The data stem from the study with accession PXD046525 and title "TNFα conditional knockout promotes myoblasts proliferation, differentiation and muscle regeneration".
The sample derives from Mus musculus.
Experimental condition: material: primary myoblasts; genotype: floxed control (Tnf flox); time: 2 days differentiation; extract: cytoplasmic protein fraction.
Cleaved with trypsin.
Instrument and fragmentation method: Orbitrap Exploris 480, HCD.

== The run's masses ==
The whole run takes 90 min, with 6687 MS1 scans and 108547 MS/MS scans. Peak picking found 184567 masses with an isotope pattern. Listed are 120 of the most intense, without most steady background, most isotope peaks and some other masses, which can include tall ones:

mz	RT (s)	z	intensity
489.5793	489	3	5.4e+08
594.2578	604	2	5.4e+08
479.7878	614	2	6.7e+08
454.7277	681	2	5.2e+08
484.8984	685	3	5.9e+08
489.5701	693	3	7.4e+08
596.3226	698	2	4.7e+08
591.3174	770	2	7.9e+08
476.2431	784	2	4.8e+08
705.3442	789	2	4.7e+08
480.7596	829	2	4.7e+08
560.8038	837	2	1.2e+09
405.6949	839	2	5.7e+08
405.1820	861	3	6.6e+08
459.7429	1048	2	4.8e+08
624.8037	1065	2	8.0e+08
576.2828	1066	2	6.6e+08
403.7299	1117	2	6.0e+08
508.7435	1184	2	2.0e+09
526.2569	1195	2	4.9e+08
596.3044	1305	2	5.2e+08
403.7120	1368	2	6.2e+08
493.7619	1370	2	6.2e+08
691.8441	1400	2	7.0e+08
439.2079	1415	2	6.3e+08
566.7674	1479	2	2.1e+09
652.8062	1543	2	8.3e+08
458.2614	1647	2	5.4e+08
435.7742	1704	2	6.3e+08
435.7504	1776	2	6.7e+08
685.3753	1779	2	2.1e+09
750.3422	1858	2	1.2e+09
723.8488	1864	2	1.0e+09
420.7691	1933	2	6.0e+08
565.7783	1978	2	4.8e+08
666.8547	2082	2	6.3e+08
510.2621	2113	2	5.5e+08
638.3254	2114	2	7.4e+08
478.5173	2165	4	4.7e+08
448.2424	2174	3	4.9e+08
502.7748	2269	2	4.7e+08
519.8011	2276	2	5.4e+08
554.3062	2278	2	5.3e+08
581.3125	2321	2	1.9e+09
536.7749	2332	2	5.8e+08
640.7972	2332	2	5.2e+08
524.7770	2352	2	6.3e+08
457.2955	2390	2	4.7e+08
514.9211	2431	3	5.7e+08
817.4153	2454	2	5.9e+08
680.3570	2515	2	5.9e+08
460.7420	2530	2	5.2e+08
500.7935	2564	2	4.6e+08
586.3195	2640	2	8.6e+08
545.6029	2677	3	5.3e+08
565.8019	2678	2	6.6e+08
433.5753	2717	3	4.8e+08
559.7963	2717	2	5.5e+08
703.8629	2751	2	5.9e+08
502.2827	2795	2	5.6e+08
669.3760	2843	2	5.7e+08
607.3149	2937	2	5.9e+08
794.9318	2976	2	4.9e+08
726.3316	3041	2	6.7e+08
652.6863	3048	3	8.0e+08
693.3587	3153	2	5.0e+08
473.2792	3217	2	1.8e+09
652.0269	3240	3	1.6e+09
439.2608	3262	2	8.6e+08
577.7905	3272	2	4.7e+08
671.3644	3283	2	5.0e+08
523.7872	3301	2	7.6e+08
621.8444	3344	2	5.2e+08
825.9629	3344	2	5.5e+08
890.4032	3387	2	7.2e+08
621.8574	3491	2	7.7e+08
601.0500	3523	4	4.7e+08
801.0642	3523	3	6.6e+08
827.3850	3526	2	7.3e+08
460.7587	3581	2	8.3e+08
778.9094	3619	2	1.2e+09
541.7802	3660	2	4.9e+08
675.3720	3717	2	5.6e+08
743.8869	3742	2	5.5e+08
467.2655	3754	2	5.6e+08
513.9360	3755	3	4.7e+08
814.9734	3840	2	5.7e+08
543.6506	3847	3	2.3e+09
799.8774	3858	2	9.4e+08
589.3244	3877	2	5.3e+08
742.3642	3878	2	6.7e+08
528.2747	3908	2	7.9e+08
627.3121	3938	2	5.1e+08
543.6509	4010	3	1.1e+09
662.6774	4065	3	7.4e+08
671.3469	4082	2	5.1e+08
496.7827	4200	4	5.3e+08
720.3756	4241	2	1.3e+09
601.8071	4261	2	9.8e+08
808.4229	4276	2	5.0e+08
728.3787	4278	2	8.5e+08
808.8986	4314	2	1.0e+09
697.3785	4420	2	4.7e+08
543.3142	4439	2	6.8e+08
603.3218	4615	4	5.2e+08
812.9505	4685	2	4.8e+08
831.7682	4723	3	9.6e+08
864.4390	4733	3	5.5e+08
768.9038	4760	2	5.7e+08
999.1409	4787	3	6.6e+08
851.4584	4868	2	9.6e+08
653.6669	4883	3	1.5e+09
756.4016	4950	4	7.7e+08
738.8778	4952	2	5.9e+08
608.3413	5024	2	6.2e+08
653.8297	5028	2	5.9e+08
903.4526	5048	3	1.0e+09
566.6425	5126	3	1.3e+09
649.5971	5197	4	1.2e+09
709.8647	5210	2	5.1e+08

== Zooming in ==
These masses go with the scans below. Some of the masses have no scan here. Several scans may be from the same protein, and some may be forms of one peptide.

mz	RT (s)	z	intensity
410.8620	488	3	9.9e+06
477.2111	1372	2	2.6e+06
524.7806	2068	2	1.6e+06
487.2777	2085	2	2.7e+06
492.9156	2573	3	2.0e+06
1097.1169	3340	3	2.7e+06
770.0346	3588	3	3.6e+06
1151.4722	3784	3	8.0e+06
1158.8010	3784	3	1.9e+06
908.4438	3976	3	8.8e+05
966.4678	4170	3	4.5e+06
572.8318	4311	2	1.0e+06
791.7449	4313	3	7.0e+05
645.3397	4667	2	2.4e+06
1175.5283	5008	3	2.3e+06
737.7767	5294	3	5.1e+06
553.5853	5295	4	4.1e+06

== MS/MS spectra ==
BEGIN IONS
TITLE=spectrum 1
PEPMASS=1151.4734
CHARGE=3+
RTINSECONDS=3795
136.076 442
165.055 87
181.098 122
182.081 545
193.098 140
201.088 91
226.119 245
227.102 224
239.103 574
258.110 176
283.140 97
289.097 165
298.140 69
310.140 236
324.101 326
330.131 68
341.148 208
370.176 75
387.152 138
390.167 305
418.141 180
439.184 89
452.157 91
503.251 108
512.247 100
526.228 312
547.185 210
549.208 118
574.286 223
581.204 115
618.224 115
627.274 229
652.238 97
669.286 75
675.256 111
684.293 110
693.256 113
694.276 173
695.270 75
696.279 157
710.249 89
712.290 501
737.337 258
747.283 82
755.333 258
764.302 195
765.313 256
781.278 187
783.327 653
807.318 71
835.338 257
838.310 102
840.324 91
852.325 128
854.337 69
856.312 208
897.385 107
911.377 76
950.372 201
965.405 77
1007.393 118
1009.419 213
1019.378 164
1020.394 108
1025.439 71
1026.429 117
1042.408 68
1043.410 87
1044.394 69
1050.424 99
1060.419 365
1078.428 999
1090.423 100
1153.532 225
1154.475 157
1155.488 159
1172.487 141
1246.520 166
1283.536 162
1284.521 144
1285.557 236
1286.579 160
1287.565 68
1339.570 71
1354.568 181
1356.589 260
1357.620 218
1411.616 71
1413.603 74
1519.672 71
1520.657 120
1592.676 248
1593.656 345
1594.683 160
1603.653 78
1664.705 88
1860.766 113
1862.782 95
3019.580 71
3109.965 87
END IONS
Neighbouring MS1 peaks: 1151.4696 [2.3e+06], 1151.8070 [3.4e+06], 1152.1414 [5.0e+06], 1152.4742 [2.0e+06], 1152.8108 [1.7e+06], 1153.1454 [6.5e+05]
Interpretation: YC(cam)PQGSAADGAPAGDGQGEAPEYLAYC(cam)QEEAGY - very high
Protein: Calponin-2 (Cnn2, Q08093)
Annotated peaks:
  136.076 imm Y
  182.081 y1
  226.119 int. GAP
  239.103 y2
  258.110 int. AAD
  283.140 int. PQG
  298.140 int. EAP
  310.140 y3
  324.101 b2
  330.131 int. EEA
  341.148 int. DGAP
  370.176 int. PQGS
  387.152 int. QEE
  390.167 int. PEY
  418.141 int. C(cam)QE
  439.184 y4
  452.157 int. YC(cam)Q
  503.251 int. PEYL
  512.247 int. PQGSAA
  526.228 int. PAGDGQ
  547.185 int. C(cam)QEE
  549.208 b4
  574.286 int. PEYLA
  581.204 int. YC(cam)QE
  675.256 b6-H2O
  693.256 b6
  696.279 y6
  747.283 b7-NH3
  764.302 b7
  835.338 b8
  838.310 y7-H2O
  856.312 y7
  950.372 b9
  1007.393 b10
  1019.378 y8
  1060.419 b11-H2O
  1078.428 b11
  1090.423 y9
  1246.520 b13
  1592.676 y13
  1603.653 b17
  1860.766 b20

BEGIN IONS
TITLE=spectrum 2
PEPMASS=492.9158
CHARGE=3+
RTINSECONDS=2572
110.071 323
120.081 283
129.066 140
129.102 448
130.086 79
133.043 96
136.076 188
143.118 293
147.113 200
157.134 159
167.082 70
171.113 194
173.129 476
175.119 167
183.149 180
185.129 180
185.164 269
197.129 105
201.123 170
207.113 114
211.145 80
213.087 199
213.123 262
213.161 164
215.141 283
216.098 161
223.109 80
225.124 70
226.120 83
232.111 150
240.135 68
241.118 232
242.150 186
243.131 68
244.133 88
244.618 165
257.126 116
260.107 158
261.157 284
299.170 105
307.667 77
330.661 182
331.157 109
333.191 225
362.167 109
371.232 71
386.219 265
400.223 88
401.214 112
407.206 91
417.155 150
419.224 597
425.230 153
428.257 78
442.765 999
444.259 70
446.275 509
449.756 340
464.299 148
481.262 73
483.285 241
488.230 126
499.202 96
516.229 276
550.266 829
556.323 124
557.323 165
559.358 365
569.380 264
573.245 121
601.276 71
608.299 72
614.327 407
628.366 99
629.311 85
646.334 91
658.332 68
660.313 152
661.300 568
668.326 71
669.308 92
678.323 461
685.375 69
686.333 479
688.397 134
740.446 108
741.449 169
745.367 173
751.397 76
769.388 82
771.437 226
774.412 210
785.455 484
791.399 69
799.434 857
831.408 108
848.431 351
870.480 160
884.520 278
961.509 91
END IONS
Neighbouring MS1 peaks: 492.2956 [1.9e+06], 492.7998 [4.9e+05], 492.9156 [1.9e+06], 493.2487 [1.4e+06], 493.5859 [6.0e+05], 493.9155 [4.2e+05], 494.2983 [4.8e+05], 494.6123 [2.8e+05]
Interpretation: AGQC(cam)VIGLQMGTNK - very high
Protein: Calponin-2 (Cnn2, Q08093)
Annotated peaks:
  129.066 b2
  129.102 y1-H2O
  130.086 y1-NH3
  133.043 imm C(cam)
  147.113 y1
  244.133 y2-NH3
  257.126 b3
  261.157 y2
  299.170 int. GLQ
  330.661 y6-H2O²⁺
  331.157 y6-NH3²⁺
  401.214 y4-H2O
  417.155 b4
  419.224 y4
  481.262 y9²⁺
  488.230 a5
  499.202 b5-NH3
  516.229 b5
  550.266 y5
  629.311 b6
  658.332 a7
  660.313 y6-H2O
  661.300 y6-NH3
  668.326 b7-H2O
  669.308 b7-NH3
  678.323 y6
  686.333 b7
  791.399 y7
  831.408 y8-NH3
  848.431 y8
  961.509 y9

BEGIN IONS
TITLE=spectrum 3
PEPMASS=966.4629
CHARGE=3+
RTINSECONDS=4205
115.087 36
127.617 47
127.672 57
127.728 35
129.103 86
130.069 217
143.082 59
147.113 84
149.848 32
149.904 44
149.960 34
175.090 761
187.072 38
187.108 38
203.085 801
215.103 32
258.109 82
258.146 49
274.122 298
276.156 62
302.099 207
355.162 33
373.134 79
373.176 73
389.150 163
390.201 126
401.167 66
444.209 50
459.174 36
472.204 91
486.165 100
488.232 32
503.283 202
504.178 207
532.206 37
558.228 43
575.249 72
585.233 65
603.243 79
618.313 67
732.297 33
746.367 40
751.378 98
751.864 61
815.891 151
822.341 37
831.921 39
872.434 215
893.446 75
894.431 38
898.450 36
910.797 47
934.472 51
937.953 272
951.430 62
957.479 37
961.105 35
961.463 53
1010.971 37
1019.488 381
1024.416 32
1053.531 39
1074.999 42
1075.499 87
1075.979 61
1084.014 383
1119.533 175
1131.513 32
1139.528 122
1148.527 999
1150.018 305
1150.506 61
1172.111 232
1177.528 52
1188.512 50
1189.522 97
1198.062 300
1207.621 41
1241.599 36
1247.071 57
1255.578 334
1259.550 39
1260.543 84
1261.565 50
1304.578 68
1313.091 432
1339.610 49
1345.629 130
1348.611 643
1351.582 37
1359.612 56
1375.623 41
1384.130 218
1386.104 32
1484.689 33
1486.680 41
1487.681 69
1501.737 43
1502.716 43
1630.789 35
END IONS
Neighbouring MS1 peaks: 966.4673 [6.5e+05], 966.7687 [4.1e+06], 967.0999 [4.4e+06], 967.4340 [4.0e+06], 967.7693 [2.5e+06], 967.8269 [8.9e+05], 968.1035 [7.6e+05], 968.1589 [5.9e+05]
Interpretation: none found

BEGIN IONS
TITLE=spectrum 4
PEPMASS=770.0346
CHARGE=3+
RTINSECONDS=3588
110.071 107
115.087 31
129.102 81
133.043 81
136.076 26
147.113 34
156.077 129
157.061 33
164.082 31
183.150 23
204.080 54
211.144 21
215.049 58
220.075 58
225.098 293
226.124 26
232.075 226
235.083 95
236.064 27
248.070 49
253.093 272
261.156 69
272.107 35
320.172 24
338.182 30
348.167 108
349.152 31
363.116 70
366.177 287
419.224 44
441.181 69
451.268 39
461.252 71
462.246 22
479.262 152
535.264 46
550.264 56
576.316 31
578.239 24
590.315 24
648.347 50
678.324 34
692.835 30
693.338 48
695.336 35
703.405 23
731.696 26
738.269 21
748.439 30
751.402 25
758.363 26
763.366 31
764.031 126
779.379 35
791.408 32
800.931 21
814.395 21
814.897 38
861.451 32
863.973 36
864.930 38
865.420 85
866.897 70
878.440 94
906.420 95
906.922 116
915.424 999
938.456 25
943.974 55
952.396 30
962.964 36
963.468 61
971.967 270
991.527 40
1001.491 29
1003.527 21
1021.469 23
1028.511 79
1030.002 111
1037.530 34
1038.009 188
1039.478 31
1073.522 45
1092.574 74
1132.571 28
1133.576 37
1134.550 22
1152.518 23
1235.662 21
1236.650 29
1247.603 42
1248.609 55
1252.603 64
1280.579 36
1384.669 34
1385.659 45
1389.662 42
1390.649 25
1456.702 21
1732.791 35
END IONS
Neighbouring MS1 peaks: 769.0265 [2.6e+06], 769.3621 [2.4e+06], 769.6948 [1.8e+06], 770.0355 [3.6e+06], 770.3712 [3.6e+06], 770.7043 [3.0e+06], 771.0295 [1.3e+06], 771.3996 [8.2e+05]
Interpretation: N(deam)HILPPMDHC(cam)TISLQMGTNK - high
Protein: Calponin-2 (Cnn2, Q08093)
Annotated peaks:
  110.071 imm H
  129.102 y1-H2O
  133.043 imm C(cam)
  147.113 y1
  183.150 int. LP-CO
  211.144 int. LP
  225.098 a2
  235.083 b2-H2O
  236.064 b2-NH3
  253.093 b2
  261.156 y2
  338.182 a3
  348.167 b3-H2O
  349.152 b3-NH3
  366.177 b3
  419.224 y4
  441.181 int. PPMD
  451.268 a4
  461.252 b4-H2O
  479.262 b4
  550.264 y5
  576.316 b5
  578.239 int. PPMDH
  678.324 y6
  695.336 y12²⁺
  731.696 y19³⁺
  738.269 int. PPMDHC(cam)
  764.031 p-H2O³⁺
  791.408 y7
  866.897 y15²⁺
  878.440 y8
  906.420 y16-H2O²⁺
  906.922 y16-H2O²⁺ iso1
  915.424 y16²⁺
  962.964 y17-H2O²⁺
  963.468 y17-H2O²⁺ iso1
  971.967 y17²⁺
  991.527 y9
  1028.511 y18²⁺
  1039.478 b9-NH3
  1092.574 y10
  1252.603 y11
  1389.662 y12
  1732.791 y15

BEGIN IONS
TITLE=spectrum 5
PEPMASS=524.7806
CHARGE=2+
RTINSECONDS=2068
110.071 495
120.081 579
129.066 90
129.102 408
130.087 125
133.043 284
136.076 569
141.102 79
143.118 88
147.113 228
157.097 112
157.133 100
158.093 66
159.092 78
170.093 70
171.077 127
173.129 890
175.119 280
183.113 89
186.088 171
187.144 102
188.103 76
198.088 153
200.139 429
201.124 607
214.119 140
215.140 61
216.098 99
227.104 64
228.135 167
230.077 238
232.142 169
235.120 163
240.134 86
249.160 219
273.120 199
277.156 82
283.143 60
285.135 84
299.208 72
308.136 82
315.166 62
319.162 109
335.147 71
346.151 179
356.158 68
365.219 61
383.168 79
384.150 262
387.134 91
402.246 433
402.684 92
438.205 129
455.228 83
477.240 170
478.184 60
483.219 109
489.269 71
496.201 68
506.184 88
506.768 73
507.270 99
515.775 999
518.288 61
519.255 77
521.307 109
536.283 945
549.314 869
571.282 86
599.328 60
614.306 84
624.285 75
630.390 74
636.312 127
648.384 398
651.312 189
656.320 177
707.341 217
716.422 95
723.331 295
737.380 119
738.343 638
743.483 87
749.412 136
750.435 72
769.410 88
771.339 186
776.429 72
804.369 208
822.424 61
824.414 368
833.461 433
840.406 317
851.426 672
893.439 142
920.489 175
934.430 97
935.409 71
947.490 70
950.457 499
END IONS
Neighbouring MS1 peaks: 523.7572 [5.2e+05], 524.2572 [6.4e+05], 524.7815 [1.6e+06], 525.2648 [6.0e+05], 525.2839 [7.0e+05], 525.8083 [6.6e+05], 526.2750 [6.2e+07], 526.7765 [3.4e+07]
Interpretation: QSGQVFGLGR - very high
Protein: Calponin-2 (Cnn2, Q08093)
Annotated peaks:
  120.081 imm F
  158.093 y1-NH3
  175.119 y1
  188.103 a2
  198.088 b2-H2O
  216.098 b2
  228.135 int. GLG
  232.142 y2
  273.120 b3
  383.168 b4-H2O
  384.150 b4-NH3
  402.246 y4
  483.219 b5-NH3
  515.775 p-H2O²⁺
  549.314 y5
  648.384 y6
  833.461 y8
  920.489 y9

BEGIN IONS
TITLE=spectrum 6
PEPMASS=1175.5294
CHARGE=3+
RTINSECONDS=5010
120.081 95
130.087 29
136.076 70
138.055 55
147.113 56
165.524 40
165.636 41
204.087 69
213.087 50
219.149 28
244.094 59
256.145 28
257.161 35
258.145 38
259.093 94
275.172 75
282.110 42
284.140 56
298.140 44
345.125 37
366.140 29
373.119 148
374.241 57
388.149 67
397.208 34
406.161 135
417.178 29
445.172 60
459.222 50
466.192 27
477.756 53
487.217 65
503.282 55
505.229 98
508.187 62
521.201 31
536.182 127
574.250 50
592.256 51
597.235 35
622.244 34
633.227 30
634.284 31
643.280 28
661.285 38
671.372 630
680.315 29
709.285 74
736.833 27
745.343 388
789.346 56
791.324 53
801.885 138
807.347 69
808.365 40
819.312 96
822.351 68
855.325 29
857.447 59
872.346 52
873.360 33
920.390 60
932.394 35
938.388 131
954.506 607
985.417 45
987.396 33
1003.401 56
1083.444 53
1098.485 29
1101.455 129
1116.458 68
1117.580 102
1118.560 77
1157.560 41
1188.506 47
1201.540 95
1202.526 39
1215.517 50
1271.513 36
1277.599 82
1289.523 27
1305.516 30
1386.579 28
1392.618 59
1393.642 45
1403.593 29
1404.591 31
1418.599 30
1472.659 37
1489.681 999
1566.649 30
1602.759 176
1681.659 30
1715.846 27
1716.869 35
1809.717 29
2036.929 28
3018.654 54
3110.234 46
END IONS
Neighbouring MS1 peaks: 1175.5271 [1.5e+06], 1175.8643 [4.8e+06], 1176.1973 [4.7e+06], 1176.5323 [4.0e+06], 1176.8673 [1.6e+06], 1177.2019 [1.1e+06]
Interpretation: EEFVSSQMYSTNYDQILPDC(cam)YPWPAEVQK - very high
Protein: NADP-dependent malic enzyme (Me1, P06801)
Annotated peaks:
  120.081 imm F
  130.087 y1-NH3
  136.076 imm Y
  147.113 y1
  213.087 int. PD
  244.094 int. DQ
  256.145 int. PW-CO
  257.161 y2-H2O
  258.145 y2-NH3
  259.093 b2
  275.172 y2
  284.140 int. PW
  298.140 int. PAE
  373.119 int. PDC(cam)
  374.241 y3
  388.149 b3-H2O
  397.208 int. PAEV
  406.161 b3
  466.192 int. YSTN
  477.756 y8²⁺
  487.217 b4-H2O
  503.282 y4
  505.229 b4
  521.201 int. NYDQ
  536.182 int. PDC(cam)Y
  574.250 b5-H2O
  592.256 b5
  661.285 b6-H2O
  671.372 y6
  736.833 y12-NH3²⁺
  745.343 y12²⁺
  789.346 b7-H2O
  801.885 y13²⁺
  807.347 b7
  819.312 int. PDC(cam)YPW
  857.447 y7
  920.390 b8-H2O
  938.388 b8
  954.506 y8
  1083.444 b9-H2O
  1101.455 b9
  1117.580 y9
  1271.513 b11-H2O
  1277.599 y10
  1289.523 b11
  1392.618 y11
  1403.593 b12
  1404.591 b12 iso1
  1472.659 y12-NH3
  1489.681 y12
  1566.649 b13
  1602.759 y13
  1681.659 b14
  1715.846 y14
  1809.717 b15

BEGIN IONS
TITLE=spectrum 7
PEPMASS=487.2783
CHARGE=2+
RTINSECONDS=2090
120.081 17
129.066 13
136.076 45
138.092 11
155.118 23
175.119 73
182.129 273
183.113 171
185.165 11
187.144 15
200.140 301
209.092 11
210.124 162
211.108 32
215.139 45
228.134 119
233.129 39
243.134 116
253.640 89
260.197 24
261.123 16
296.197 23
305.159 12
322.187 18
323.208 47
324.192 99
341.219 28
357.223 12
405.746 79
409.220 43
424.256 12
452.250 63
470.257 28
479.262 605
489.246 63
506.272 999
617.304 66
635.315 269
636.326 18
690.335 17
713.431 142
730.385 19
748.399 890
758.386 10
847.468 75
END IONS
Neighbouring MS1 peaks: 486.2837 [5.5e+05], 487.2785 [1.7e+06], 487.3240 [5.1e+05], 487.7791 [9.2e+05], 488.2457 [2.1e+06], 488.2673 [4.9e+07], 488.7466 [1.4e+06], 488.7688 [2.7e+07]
Interpretation: YPPLNTIR - low
Protein: NADP-dependent malic enzyme (Me1, P06801), if the peptide is right
Annotated peaks:
  136.076 imm Y
  175.119 y1
  233.129 a2
  261.123 b2
  357.223 y6²⁺
  405.746 y7²⁺
  713.431 y6

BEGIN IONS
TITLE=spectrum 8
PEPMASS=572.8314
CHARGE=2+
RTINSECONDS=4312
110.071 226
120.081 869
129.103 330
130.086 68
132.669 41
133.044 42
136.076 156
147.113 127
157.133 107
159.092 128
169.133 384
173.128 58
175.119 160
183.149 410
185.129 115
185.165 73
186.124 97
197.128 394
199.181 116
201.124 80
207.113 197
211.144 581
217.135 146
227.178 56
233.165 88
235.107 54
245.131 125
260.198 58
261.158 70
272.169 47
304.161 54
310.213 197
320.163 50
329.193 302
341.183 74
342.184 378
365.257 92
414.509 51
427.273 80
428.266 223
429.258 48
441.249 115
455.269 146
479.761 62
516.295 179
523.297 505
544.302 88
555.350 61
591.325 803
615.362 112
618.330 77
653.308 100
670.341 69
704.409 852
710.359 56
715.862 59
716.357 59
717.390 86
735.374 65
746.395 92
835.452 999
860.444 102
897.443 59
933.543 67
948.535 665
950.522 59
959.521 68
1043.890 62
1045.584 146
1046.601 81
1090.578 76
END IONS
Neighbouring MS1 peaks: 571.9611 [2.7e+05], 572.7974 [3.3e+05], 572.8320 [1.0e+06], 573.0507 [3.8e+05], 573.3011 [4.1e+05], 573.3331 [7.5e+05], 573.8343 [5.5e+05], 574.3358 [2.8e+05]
Interpretation: VPLMLYVPGR - very high
Protein: Iduronate 2-sulfatase (Ids, Q08890)
Annotated peaks:
  136.076 imm Y
  169.133 a2
  175.119 y1
  183.149 int. PL-CO
  197.128 b2
  211.144 int. PL
  217.135 int. LM-CO
  245.131 int. LM
  310.213 b3
  329.193 y3
  342.184 int. PLM
  428.266 y4
  441.249 b4
  455.269 int. PLML
  523.297 y9²⁺
  591.325 y5
  618.330 int. PLMLY
  704.409 y6
  717.390 b6
  835.452 y7
  948.535 y8
  1045.584 y9

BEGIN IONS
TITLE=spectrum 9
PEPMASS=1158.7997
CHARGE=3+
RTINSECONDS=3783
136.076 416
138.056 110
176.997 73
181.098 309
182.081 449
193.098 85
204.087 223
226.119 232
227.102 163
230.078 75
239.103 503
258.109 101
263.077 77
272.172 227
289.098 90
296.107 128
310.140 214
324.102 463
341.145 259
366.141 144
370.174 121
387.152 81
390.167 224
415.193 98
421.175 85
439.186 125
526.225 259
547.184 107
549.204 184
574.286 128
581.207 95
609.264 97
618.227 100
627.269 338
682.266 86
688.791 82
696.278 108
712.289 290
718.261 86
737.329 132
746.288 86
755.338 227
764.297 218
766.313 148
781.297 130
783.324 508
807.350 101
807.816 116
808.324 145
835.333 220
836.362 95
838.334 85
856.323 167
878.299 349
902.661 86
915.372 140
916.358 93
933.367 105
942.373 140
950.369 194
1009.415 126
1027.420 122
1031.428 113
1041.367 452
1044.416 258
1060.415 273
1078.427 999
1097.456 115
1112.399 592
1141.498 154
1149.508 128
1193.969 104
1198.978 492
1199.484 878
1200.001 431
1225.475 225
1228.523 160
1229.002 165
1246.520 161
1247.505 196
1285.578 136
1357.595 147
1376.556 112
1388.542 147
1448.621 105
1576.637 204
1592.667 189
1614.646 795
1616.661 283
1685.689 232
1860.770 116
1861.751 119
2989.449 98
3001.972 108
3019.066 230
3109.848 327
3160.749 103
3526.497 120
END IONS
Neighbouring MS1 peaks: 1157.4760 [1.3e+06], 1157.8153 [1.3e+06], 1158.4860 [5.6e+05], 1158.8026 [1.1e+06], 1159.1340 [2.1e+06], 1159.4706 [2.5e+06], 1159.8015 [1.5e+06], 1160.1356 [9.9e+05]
Relative to scan 1, the neutral mass is about 21.98 Da heavier. The peaks in common include scan 1's b9, b11, b13, b20, y1, y2, y3 and y4. Shifted by that mass: scan 1's y6 to 718.261, y7 to 878.299, y8 to 1041.367, y9 to 1112.399, y13 to 1614.646.
Interpretation: YC(cam)PQGSAADGAPAGDGQGEAPEYLAYC(cam)QEEAGY with a sodium ion in place of a proton (+21.982 Da) (unlocalised) - high
Protein: Calponin-2 (Cnn2, Q08093)
Annotated peaks:
  136.076 imm Y
  182.081 y1
  226.119 int. GAP
  230.078 int. GDG
  239.103 y2
  258.109 int. AAD
  296.107 a2
  310.140 y3
  324.102 b2
  341.145 int. DGAP
  370.174 int. PQGS
  390.167 int. PEY
  421.175 y4-H2O
  439.186 y4
  526.225 int. PAGDGQ
  549.204 b4
  574.286 int. PEYLA
  718.261 y6
  746.288 b7-H2O
  764.297 b7
  807.350 a8
  835.333 b8
  878.299 y7
  950.369 b9
  1041.367 y8
  1060.415 b11-H2O
  1078.427 b11
  1112.399 y9
  1225.475 y10
  1228.523 b13-H2O
  1246.520 b13
  1388.542 y11
  1614.646 y13
  1685.689 y14
  1860.770 b20

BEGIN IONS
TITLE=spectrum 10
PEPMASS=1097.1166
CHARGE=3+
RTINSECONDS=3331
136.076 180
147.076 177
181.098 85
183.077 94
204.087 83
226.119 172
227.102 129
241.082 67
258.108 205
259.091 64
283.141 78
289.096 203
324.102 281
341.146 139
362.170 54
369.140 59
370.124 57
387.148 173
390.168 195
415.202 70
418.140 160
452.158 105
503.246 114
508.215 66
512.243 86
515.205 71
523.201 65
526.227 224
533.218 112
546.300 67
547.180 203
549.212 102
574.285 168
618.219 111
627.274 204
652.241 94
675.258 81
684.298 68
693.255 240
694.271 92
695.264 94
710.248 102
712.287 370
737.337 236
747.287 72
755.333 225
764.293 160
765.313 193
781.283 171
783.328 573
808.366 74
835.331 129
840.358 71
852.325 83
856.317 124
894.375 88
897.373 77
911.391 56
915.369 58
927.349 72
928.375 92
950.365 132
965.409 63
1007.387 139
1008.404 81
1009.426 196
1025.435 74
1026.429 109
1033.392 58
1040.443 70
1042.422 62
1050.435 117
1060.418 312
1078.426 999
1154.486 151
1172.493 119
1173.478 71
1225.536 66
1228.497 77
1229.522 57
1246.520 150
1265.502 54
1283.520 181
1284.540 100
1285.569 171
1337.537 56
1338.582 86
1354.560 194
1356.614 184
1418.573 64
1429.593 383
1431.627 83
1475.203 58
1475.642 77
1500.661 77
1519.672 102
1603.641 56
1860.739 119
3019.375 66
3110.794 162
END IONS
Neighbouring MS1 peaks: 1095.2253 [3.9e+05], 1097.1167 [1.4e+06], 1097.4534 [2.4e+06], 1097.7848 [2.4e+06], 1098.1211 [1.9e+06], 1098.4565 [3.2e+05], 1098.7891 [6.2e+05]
Compared with scan 1, this peptide measures about 163.07 Da lighter. The peaks in common include that scan's b7, b8, b9, b10, b11, b13, b17 and b20. Shifted by that mass: scan 1's y6 to 533.218 (y5 here), y8 to 856.317 (y7 here), y9 to 927.349 (y8 here), y13 to 1429.593 (y12 here).
Interpretation: YC(cam)PQGSAADGAPAGDGQGEAPEYLAYC(cam)QEEAG - very high
Protein: Calponin-2 (Cnn2, Q08093)
Annotated peaks:
  136.076 imm Y
  147.076 y2
  226.119 int. GAP
  258.108 y3-H2O
  283.141 int. PQG
  324.102 b2
  341.146 int. DGAP
  387.148 y4-H2O
  390.168 int. PEY
  418.140 int. C(cam)QE
  452.158 int. YC(cam)Q
  503.246 int. PEYL
  512.243 int. PQGSAA
  515.205 y5-H2O
  526.227 int. PAGDGQ
  533.218 y5
  547.180 int. C(cam)QEE
  549.212 b4
  574.285 int. PEYLA
  675.258 b6-H2O
  693.255 b6
  747.287 b7-NH3
  764.293 b7
  835.331 b8
  856.317 y7
  927.349 y8
  950.365 b9
  1007.387 b10
  1040.443 y9
  1050.435 a11
  1060.418 b11-H2O
  1078.426 b11
  1228.497 b13-H2O
  1246.520 b13
  1418.573 b15
  1429.593 y12
  1603.641 b17
  1860.739 b20

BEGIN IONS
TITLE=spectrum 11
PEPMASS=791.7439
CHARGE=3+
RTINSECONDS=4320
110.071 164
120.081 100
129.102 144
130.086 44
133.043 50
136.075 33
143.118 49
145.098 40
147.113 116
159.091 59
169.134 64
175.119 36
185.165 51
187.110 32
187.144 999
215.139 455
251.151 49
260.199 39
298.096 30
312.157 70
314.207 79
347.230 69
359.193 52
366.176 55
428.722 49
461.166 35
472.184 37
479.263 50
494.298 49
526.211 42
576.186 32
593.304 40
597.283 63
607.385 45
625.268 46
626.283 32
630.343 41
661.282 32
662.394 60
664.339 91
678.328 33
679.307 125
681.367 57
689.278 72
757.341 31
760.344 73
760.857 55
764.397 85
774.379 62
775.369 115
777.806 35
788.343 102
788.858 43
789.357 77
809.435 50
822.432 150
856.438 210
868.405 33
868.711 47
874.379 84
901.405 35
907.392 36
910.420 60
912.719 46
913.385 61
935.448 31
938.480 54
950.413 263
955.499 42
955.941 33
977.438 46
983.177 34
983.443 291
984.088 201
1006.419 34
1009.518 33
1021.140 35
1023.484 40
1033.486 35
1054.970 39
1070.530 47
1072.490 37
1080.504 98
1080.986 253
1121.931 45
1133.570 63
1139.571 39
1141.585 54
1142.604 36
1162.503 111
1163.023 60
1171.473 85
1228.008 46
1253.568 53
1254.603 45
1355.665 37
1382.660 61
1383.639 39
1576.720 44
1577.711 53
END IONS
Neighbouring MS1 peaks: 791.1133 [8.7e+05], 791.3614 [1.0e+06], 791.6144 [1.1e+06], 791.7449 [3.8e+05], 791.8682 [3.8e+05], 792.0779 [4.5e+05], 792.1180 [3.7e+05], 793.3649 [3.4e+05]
Interpretation: LHANLLC(cam)PVDVADVPEGTLPDK - very high
Protein: Iduronate 2-sulfatase (Ids, Q08890)
Annotated peaks:
  110.071 imm H
  129.102 y1-H2O
  130.086 y1-NH3
  133.043 imm C(cam)
  147.113 y1
  251.151 b2
  359.193 y3
  428.722 y8²⁺
  630.343 y6
  662.394 b6
  678.328 y13²⁺
  822.432 b7
  856.438 y8
  938.480 y9-NH3
  955.499 y9
  1070.530 y10
  1133.570 b10
  1141.585 y11
  1355.665 y13
Probably mixed in: TLVLDC(cam)HYPEDEIGHEDEAESDIFSIK/4 at m/z 791.11, with b2 215.139, b3 314.207, y3 347.230, y4 494.298, y7 809.435, y9 1009.518

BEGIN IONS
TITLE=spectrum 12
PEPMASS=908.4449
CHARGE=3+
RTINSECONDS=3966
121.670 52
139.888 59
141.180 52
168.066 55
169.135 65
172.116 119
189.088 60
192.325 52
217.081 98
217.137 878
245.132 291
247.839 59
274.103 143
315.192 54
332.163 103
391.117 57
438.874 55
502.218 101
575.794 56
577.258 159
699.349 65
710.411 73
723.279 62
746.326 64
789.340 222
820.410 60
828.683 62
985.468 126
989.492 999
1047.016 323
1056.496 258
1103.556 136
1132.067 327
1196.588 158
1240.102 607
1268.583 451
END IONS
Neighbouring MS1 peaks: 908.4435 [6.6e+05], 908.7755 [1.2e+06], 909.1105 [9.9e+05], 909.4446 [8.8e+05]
Interpretation: MISEGLDPELLEKPDAPVPN(deam)GESER - high
Protein: WASH complex subunit 3 (Washc3, Q9CR27)
Annotated peaks:
  189.088 int. SE-CO
  217.081 int. SE
  217.137 a2
  245.132 b2
  274.103 int. SEG
  332.163 b3
  502.218 y4-H2O
  577.258 y5
  710.411 int. PELLEK
  746.326 b7
  789.340 y7
  985.468 y9
  989.492 y18²⁺
  1047.016 y19²⁺
  1056.496 y10
  1103.556 y20²⁺
  1132.067 y21²⁺
  1196.588 y22²⁺
  1240.102 y23²⁺
  1268.583 y12

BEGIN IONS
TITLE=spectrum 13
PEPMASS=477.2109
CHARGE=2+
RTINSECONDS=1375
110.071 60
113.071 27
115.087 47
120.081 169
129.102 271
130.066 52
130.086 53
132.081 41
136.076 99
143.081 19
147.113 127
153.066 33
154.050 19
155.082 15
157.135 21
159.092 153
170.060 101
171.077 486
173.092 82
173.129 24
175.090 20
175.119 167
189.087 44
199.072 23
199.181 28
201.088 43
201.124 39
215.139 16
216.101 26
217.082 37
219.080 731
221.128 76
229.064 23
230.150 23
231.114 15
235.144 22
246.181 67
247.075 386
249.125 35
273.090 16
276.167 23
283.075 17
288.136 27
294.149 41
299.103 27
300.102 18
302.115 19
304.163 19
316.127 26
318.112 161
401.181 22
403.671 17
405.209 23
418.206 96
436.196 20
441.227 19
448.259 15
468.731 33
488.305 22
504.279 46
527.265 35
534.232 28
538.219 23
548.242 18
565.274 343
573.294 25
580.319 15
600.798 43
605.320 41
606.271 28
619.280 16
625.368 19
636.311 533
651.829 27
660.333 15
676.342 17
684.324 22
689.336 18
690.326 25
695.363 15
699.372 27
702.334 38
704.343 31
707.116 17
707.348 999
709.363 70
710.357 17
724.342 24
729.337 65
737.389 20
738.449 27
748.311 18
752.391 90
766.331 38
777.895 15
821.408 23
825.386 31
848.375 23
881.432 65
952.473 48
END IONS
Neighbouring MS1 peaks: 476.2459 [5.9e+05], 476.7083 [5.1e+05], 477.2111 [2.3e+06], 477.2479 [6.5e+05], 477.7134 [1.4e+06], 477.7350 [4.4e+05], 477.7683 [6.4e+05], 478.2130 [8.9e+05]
Interpretation: DMAAFNER - very high
Protein: NADP-dependent malic enzyme (Me1, P06801)
Annotated peaks:
  115.087 int. AA-CO
  120.081 imm F
  143.081 int. AA
  175.119 y1
  219.080 a2
  229.064 b2-H2O
  247.075 b2
  300.102 b3-H2O
  304.163 y2
  318.112 b3
  401.181 y3-NH3
  418.206 y3
  548.242 y4-NH3
  565.274 y4
  619.280 y5-NH3
  636.311 y5
  689.336 y6-H2O
  690.326 y6-NH3
  707.348 y6

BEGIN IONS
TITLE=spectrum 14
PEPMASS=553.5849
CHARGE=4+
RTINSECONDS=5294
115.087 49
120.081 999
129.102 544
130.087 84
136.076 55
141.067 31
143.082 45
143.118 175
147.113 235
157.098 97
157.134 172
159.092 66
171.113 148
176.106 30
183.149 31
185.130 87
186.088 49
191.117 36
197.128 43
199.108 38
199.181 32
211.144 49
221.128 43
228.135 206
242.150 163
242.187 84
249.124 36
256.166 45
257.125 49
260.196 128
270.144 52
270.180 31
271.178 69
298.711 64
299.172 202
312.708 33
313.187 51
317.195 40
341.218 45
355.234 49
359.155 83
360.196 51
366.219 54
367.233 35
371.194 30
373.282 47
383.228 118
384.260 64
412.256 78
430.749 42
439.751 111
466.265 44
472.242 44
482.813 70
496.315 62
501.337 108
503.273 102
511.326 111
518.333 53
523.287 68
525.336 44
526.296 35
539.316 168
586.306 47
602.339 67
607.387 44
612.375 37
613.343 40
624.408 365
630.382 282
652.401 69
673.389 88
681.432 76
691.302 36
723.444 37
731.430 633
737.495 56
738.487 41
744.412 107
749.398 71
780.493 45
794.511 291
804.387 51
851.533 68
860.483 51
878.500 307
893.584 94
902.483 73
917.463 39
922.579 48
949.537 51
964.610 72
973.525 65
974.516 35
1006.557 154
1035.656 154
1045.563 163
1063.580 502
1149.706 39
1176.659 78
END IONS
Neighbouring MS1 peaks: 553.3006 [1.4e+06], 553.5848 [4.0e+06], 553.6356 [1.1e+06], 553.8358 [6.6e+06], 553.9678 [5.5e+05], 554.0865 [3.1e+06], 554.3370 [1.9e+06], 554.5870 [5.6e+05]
Interpretation: IKPTALIGVAAIGGAFTEQILK - very high
Protein: NADP-dependent malic enzyme (Me1, P06801)
Annotated peaks:
  115.087 int. AA-CO
  120.081 imm F
  129.102 y1-H2O
  130.087 y1-NH3
  143.082 int. AA
  143.118 int. IG-CO
  147.113 y1
  157.098 int. GV
  157.134 int. AL-CO
  171.113 int. IG
  185.130 int. AL
  186.088 int. GGA
  199.108 int. PT
  221.128 int. FT-CO
  228.135 int. GVA
  242.150 int. QI
  242.187 b2
  249.124 int. FT
  256.166 b5²⁺
  260.196 y2
  270.144 int. PTA
  270.180 int. IGV
  299.172 int. GVAA
  312.708 b6²⁺
  313.187 int. AAIG
  341.218 int. IGVA
  355.234 int. QIL
  359.155 int. TEQ
  366.219 y6²⁺
  371.194 int. EQI
  373.282 y3
  383.228 int. PTAL
  430.749 y7-H2O²⁺
  439.751 y7²⁺
  466.265 y8-H2O²⁺
  472.242 int. TEQI
  482.813 b10²⁺
  496.315 int. PTALI
  501.337 y4
  511.326 b5
  518.333 b11²⁺
  523.287 y10-H2O²⁺
  607.387 b6-NH3
  612.375 y5-H2O
  624.408 b6
  630.382 y5
  731.430 y6
  737.495 b7
  794.511 b8
  860.483 y7-H2O
  878.500 y7
  893.584 b9
  949.537 y8
  964.610 b10
  1006.557 y9
  1035.656 b11
  1045.563 y10-H2O
  1063.580 y10
  1176.659 y11

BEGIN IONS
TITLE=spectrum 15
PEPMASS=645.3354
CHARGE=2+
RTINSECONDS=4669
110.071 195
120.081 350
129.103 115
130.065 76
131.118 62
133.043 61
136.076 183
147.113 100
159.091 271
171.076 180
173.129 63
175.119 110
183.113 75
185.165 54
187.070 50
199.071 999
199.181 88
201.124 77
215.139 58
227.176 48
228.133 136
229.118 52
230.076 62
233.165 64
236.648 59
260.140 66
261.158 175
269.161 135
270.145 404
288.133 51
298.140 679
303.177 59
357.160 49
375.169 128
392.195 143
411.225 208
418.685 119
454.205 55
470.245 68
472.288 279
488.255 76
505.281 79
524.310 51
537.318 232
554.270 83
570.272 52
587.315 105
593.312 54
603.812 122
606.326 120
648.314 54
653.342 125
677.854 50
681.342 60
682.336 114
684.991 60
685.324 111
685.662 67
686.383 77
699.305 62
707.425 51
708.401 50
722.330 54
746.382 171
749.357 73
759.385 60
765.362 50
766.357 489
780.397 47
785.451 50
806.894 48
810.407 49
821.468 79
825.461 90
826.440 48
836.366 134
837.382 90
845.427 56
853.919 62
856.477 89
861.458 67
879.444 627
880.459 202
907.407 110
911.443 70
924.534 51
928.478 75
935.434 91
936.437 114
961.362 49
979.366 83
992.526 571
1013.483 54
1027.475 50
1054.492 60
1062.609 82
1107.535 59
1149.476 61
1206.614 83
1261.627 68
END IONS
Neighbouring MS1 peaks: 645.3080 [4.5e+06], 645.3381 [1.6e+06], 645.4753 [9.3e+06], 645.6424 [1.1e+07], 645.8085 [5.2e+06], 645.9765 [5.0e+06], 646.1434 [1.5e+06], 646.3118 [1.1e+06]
Interpretation: (+26)-DGVILC(cam)TLMNK - high
Protein: Calponin-2 (Cnn2, Q08093)
Annotated peaks:
  129.103 y1-H2O
  133.043 imm C(cam)
  147.113 y1
  171.076 a2
  199.071 b2
  199.181 int. IL-CO
  215.139 int. TL
  227.176 int. IL
  261.158 y2
  270.145 a3
  298.140 b3
  375.169 y3-NH3
  392.195 y3
  411.225 b4
  488.255 y4-NH3
  505.281 y4
  524.310 b5
  606.326 y5
  766.357 y6
  879.444 y7
  880.459 b8-H2O
  992.526 y8

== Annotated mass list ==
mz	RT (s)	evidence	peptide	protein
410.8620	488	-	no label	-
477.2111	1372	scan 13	DMAAFNER	Me1
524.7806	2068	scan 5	QSGQVFGLGR	Cnn2
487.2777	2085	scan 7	YPPLNTIR (only a guess)	Me1, if the peptide is right
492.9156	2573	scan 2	AGQC(cam)VIGLQMGTNK	Cnn2
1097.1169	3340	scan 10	YC(cam)PQGSAADGAPAGDGQGEAPEYLAYC(cam)QEEAG	Cnn2
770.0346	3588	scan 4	N(deam)HILPPMDHC(cam)TISLQMGTNK	Cnn2
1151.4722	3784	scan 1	YC(cam)PQGSAADGAPAGDGQGEAPEYLAYC(cam)QEEAGY	Cnn2
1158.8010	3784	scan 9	YC(cam)PQGSAADGAPAGDGQGEAPEYLAYC(cam)QEEAGY plus a sodium ion in place of a proton (+21.982 Da), site not determined	Cnn2
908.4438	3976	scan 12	MISEGLDPELLEKPDAPVPN(deam)GESER	Washc3
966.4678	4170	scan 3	no label	-
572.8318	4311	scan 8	VPLMLYVPGR	Ids
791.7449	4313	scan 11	LHANLLC(cam)PVDVADVPEGTLPDK	Ids
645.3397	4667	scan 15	(+26)-DGVILC(cam)TLMNK	Cnn2
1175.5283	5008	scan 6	EEFVSSQMYSTNYDQILPDC(cam)YPWPAEVQK	Me1
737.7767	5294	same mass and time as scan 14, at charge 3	IKPTALIGVAAIGGAFTEQILK	Me1
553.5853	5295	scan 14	IKPTALIGVAAIGGAFTEQILK	Me1

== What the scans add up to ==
- Scans 1, 2, 4, 5, 9, 10 and 15: 6 peptides of Calponin-2 (Cnn2, Q08093). These scans cover residues 56-66, 161-174, 195-214, 257-266 and 273-305 of its 305 residues.
- Scans 6, 13 and 14: 3 peptides of NADP-dependent malic enzyme (Me1, P06801). These scans cover residues 371-400 and 537-565 of its 572 residues. Scan 7 may belong here too.
- Scans 8 and 11: 2 peptides of Iduronate 2-sulfatase (Ids, Q08890). These scans cover residues 180-201 and 359-368 of its 552 residues.